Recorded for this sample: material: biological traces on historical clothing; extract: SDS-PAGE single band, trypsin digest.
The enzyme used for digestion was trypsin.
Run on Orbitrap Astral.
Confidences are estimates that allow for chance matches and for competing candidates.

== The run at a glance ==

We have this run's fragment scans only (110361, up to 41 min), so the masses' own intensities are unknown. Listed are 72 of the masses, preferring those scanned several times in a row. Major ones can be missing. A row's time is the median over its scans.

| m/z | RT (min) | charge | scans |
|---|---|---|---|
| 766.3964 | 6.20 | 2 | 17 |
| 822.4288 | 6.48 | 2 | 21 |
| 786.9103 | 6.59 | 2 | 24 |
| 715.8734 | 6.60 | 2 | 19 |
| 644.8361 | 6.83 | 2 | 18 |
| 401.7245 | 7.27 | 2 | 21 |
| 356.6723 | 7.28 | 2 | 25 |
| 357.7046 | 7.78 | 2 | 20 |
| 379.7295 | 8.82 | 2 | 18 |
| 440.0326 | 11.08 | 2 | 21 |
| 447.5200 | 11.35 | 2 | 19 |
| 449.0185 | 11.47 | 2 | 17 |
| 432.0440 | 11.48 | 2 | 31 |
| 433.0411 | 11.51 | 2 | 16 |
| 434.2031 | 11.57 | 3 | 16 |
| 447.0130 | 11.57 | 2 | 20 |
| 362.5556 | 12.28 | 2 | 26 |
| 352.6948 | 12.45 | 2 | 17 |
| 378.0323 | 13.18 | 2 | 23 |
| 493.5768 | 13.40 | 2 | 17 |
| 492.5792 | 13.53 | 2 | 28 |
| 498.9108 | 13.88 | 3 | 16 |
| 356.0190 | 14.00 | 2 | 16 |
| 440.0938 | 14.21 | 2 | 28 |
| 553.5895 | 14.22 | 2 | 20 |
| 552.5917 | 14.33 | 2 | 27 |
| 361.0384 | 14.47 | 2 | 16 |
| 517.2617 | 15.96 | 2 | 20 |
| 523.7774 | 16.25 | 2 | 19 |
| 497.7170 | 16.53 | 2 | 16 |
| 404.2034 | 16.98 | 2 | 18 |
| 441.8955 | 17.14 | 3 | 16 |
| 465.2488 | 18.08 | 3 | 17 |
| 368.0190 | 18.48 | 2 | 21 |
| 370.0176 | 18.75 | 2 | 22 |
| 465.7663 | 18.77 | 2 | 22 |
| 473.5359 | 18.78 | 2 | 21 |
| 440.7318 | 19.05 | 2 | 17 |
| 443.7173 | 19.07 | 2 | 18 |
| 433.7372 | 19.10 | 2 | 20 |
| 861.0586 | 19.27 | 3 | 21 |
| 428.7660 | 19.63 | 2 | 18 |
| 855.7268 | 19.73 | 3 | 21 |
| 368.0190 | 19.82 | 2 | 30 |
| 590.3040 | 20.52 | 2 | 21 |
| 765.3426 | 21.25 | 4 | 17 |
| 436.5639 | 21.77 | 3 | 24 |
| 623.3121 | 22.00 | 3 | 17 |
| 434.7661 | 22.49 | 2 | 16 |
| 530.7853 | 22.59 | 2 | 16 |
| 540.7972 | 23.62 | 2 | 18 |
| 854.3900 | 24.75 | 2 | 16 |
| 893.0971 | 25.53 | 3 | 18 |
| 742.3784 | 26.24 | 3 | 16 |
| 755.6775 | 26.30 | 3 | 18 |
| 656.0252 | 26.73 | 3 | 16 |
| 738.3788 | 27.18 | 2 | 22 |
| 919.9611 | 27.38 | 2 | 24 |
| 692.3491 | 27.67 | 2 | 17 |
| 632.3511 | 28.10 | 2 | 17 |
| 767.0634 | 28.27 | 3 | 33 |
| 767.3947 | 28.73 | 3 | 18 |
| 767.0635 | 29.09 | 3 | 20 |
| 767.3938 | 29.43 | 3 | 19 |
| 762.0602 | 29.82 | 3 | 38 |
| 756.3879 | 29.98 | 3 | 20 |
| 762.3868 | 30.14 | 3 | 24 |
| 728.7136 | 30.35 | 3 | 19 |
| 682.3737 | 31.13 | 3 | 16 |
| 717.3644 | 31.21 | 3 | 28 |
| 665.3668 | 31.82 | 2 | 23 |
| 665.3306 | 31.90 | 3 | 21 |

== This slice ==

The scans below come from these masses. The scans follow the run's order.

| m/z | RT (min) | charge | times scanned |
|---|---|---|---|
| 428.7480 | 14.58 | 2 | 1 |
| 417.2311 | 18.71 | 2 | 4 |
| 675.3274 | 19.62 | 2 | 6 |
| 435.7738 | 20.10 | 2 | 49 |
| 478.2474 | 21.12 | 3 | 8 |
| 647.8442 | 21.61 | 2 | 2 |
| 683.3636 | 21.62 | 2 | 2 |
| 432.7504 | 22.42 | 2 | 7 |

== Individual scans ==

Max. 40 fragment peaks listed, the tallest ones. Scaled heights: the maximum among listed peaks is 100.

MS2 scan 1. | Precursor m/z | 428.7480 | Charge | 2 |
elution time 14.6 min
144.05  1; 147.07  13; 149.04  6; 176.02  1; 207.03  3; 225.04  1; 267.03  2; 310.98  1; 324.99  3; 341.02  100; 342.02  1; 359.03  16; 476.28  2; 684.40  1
Fragment assignments: [(684.40, "y7+")]
Assignment: ATVAQAAPK
How sure: 0.60

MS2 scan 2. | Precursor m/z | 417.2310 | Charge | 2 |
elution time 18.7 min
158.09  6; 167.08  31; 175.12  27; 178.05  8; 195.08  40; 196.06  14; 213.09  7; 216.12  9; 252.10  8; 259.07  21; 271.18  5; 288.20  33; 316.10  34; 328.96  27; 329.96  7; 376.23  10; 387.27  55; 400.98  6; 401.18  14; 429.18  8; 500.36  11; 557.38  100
Fragment assignments: [(175.12, "y1+"), (288.20, "y2+"), (387.27, "y3+"), (500.36, "y4+"), (557.38, "y5+"), (158.09, "y1-NH3+"), (271.18, "y2-NH3+"), (213.09, "b2-CH4SO+"), (259.07, "b2-H2O+"), (316.10, "b3-H2O+"), (429.18, "b4-H2O+")]
Assignment: EM(ox)GLVLR
How sure: 0.99

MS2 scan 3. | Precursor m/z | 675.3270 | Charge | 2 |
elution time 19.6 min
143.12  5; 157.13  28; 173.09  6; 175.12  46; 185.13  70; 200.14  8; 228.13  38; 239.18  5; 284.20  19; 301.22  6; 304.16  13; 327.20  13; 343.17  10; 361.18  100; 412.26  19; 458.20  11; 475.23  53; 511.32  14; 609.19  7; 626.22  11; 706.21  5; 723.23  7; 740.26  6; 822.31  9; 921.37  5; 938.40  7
Fragment assignments: [(175.12, "y1+"), (304.16, "y2+"), (361.18, "y3+"), (475.23, "y4+"), (626.22, "y5+"), (740.26, "y6+"), (938.40, "y8+"), (185.13, "b2+"), (284.20, "b3+"), (412.26, "b4+"), (511.32, "b5+"), (343.17, "y3-H2O+"), (458.20, "y4-NH3+"), (609.19, "y5-NH3+"), (723.23, "y6-NH3+"), (822.31, "y7-NH3+"), (921.37, "y8-NH3+"), (157.13, "a2+"), (200.14, "int(VQ-CO)"), (228.13, "int(VQ)"), (327.20, "int(VQV)")]
Assignment: ALVQVVNC(triox)NGER
How sure: 0.90

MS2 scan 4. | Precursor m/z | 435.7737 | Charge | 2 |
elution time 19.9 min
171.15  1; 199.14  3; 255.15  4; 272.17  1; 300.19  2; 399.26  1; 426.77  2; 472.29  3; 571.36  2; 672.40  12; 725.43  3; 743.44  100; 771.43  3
Fragment assignments: [(300.19, "y3+"), (571.36, "b5+"), (426.77, "precursor-H2O++")]
Assignment: RSLLTPAI
How sure: 0.40
Competing matches: VVLSPVTR 0.10

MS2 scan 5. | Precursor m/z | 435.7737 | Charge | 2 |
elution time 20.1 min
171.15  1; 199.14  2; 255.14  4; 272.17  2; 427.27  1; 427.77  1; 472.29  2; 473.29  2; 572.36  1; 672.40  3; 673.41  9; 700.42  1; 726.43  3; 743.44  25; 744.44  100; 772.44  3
Fragment assignments: -
Assignment: RSLLTPAI
How sure: 0.50

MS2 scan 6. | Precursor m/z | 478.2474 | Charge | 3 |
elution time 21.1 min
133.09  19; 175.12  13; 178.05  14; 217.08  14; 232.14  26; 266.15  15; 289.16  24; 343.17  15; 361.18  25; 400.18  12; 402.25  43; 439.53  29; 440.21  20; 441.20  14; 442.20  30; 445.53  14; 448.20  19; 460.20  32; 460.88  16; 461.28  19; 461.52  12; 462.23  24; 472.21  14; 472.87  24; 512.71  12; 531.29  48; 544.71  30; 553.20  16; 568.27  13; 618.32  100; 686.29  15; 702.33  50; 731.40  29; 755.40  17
Fragment assignments: [(175.12, "y1+"), (531.29, "y4+"), (266.15, "y4++"), (618.32, "y5+"), (731.40, "y6+"), (217.08, "b2+"), (702.33, "b7+")]
Assignment: SESEVAVISLQDR
How sure: 0.90

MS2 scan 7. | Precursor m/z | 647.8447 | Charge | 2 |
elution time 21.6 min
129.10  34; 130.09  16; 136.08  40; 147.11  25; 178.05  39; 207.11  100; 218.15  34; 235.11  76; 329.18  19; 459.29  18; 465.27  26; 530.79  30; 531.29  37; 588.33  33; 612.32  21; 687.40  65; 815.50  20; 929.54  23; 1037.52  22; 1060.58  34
Fragment assignments: [(147.11, "y1+"), (218.15, "y2+"), (459.29, "y4+"), (588.33, "y5+"), (687.40, "y6+"), (815.50, "y7+"), (929.54, "y8+"), (465.27, "y8++"), (1060.58, "y9+"), (530.79, "y9++"), (612.32, "y10++"), (235.11, "b2+"), (129.10, "y1-H2O+"), (130.09, "y1-NH3+"), (329.18, "y3-NH3+"), (207.11, "a2+"), (136.08, "Y immonium"), (531.29, "y9++ iso1")]
Assignment: AYMNKVELQAK
How sure: 0.99

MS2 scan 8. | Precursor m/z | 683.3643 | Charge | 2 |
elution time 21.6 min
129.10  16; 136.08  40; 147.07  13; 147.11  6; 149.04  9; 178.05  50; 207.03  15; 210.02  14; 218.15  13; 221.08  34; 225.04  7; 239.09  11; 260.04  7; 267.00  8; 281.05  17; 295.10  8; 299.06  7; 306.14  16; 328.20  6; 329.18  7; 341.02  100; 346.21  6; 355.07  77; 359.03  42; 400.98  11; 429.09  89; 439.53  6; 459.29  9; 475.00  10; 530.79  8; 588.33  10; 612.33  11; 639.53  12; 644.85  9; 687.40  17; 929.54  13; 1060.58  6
Compared with scan 7, this peptide measures about 71.04 Da heavier. Recurring here: scan 7's y2+, y4+, y5+, y6+, y8+, y9+, y9++ and y10++. Shifted by that mass: scan 7's b2+ to 306.14 (b3+ here).
Fragment assignments: [(147.11, "y1+"), (218.15, "y2+"), (346.21, "y3+"), (459.29, "y4+"), (588.33, "y5+"), (687.40, "y6+"), (929.54, "y8+"), (1060.58, "y9+"), (530.79, "y9++"), (612.33, "y10++"), (306.14, "b3+"), (129.10, "y1-H2O+"), (328.20, "y3-H2O+"), (329.18, "y3-NH3+"), (136.08, "Y immonium")]
Assignment: AAYMNKVELQAK
How sure: 0.99

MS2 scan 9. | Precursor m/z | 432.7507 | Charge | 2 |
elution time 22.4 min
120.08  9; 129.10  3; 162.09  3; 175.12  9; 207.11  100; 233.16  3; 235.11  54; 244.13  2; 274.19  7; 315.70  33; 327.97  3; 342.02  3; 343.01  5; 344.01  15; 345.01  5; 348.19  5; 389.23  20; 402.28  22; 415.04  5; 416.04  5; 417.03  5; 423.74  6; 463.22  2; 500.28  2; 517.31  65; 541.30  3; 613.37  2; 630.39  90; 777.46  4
Fragment assignments: [(175.12, "y1+"), (274.19, "y2+"), (402.28, "y3+"), (517.31, "y4+"), (630.39, "y5+"), (315.70, "y5++"), (777.46, "y6+"), (389.23, "y6++"), (235.11, "b2+"), (348.19, "b3+"), (463.22, "b4+"), (500.28, "y4-NH3+"), (613.37, "y5-NH3+"), (207.11, "a2+"), (423.74, "precursor-H2O++"), (244.13, "int(DK)"), (120.08, "F immonium")]
Assignment: SFIDKVR
How sure: 0.98

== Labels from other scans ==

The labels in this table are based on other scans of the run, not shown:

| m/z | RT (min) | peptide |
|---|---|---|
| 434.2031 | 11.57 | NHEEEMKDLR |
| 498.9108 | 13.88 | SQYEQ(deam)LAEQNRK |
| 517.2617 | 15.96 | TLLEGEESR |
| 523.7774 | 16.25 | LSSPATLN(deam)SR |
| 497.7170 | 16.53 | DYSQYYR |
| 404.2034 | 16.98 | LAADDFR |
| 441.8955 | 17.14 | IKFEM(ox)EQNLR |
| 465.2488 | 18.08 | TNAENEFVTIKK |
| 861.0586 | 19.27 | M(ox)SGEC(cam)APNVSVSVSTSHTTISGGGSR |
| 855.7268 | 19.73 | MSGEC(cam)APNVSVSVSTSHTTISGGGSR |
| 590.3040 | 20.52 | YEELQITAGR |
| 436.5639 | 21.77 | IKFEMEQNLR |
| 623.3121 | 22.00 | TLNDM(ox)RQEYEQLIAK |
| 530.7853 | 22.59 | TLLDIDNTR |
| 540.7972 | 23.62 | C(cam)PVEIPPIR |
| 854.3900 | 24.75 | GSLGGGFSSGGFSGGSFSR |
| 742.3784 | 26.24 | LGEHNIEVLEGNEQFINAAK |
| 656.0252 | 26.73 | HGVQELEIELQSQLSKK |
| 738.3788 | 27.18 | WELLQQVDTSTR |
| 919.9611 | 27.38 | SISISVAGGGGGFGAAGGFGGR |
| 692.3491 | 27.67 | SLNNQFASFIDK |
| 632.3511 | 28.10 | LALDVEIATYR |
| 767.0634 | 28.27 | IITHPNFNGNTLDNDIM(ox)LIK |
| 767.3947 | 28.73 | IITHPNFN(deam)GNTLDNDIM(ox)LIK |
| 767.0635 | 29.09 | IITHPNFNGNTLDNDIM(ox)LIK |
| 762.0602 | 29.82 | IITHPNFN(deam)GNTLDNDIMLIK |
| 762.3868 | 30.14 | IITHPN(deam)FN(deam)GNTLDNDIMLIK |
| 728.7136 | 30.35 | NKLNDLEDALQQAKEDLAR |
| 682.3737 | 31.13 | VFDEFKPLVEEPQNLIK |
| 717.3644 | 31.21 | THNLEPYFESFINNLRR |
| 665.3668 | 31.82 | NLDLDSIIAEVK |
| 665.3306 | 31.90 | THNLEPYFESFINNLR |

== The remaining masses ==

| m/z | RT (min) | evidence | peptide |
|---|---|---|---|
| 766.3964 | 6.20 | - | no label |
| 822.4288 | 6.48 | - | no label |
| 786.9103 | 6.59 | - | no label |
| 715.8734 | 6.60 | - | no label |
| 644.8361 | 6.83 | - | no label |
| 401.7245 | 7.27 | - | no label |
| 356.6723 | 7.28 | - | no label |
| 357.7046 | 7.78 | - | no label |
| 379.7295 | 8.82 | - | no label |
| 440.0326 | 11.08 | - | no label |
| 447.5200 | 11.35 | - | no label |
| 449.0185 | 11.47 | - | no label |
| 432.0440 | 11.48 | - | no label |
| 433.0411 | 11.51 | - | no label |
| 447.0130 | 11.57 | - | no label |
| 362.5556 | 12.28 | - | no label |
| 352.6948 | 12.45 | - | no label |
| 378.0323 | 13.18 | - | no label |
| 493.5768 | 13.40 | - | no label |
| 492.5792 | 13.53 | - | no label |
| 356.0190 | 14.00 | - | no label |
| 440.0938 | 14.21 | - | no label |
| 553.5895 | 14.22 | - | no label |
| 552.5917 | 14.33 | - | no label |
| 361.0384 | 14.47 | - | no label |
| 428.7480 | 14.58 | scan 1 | ATVAQAAPK (uncertain) |
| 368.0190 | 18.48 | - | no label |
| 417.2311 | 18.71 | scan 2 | EM(ox)GLVLR |
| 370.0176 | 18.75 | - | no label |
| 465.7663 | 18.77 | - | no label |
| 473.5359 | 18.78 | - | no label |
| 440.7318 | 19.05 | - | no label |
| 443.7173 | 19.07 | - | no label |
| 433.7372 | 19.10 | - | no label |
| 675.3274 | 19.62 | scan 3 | ALVQVVNC(triox)NGER |
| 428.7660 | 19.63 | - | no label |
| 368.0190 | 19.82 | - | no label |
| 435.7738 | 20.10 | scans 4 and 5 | RSLLTPAI (only a guess) |
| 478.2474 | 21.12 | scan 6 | SESEVAVISLQDR |
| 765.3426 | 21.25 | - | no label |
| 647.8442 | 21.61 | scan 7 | AYMNKVELQAK |
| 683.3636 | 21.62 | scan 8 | AAYMNKVELQAK |
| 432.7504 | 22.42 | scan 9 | SFIDKVR |
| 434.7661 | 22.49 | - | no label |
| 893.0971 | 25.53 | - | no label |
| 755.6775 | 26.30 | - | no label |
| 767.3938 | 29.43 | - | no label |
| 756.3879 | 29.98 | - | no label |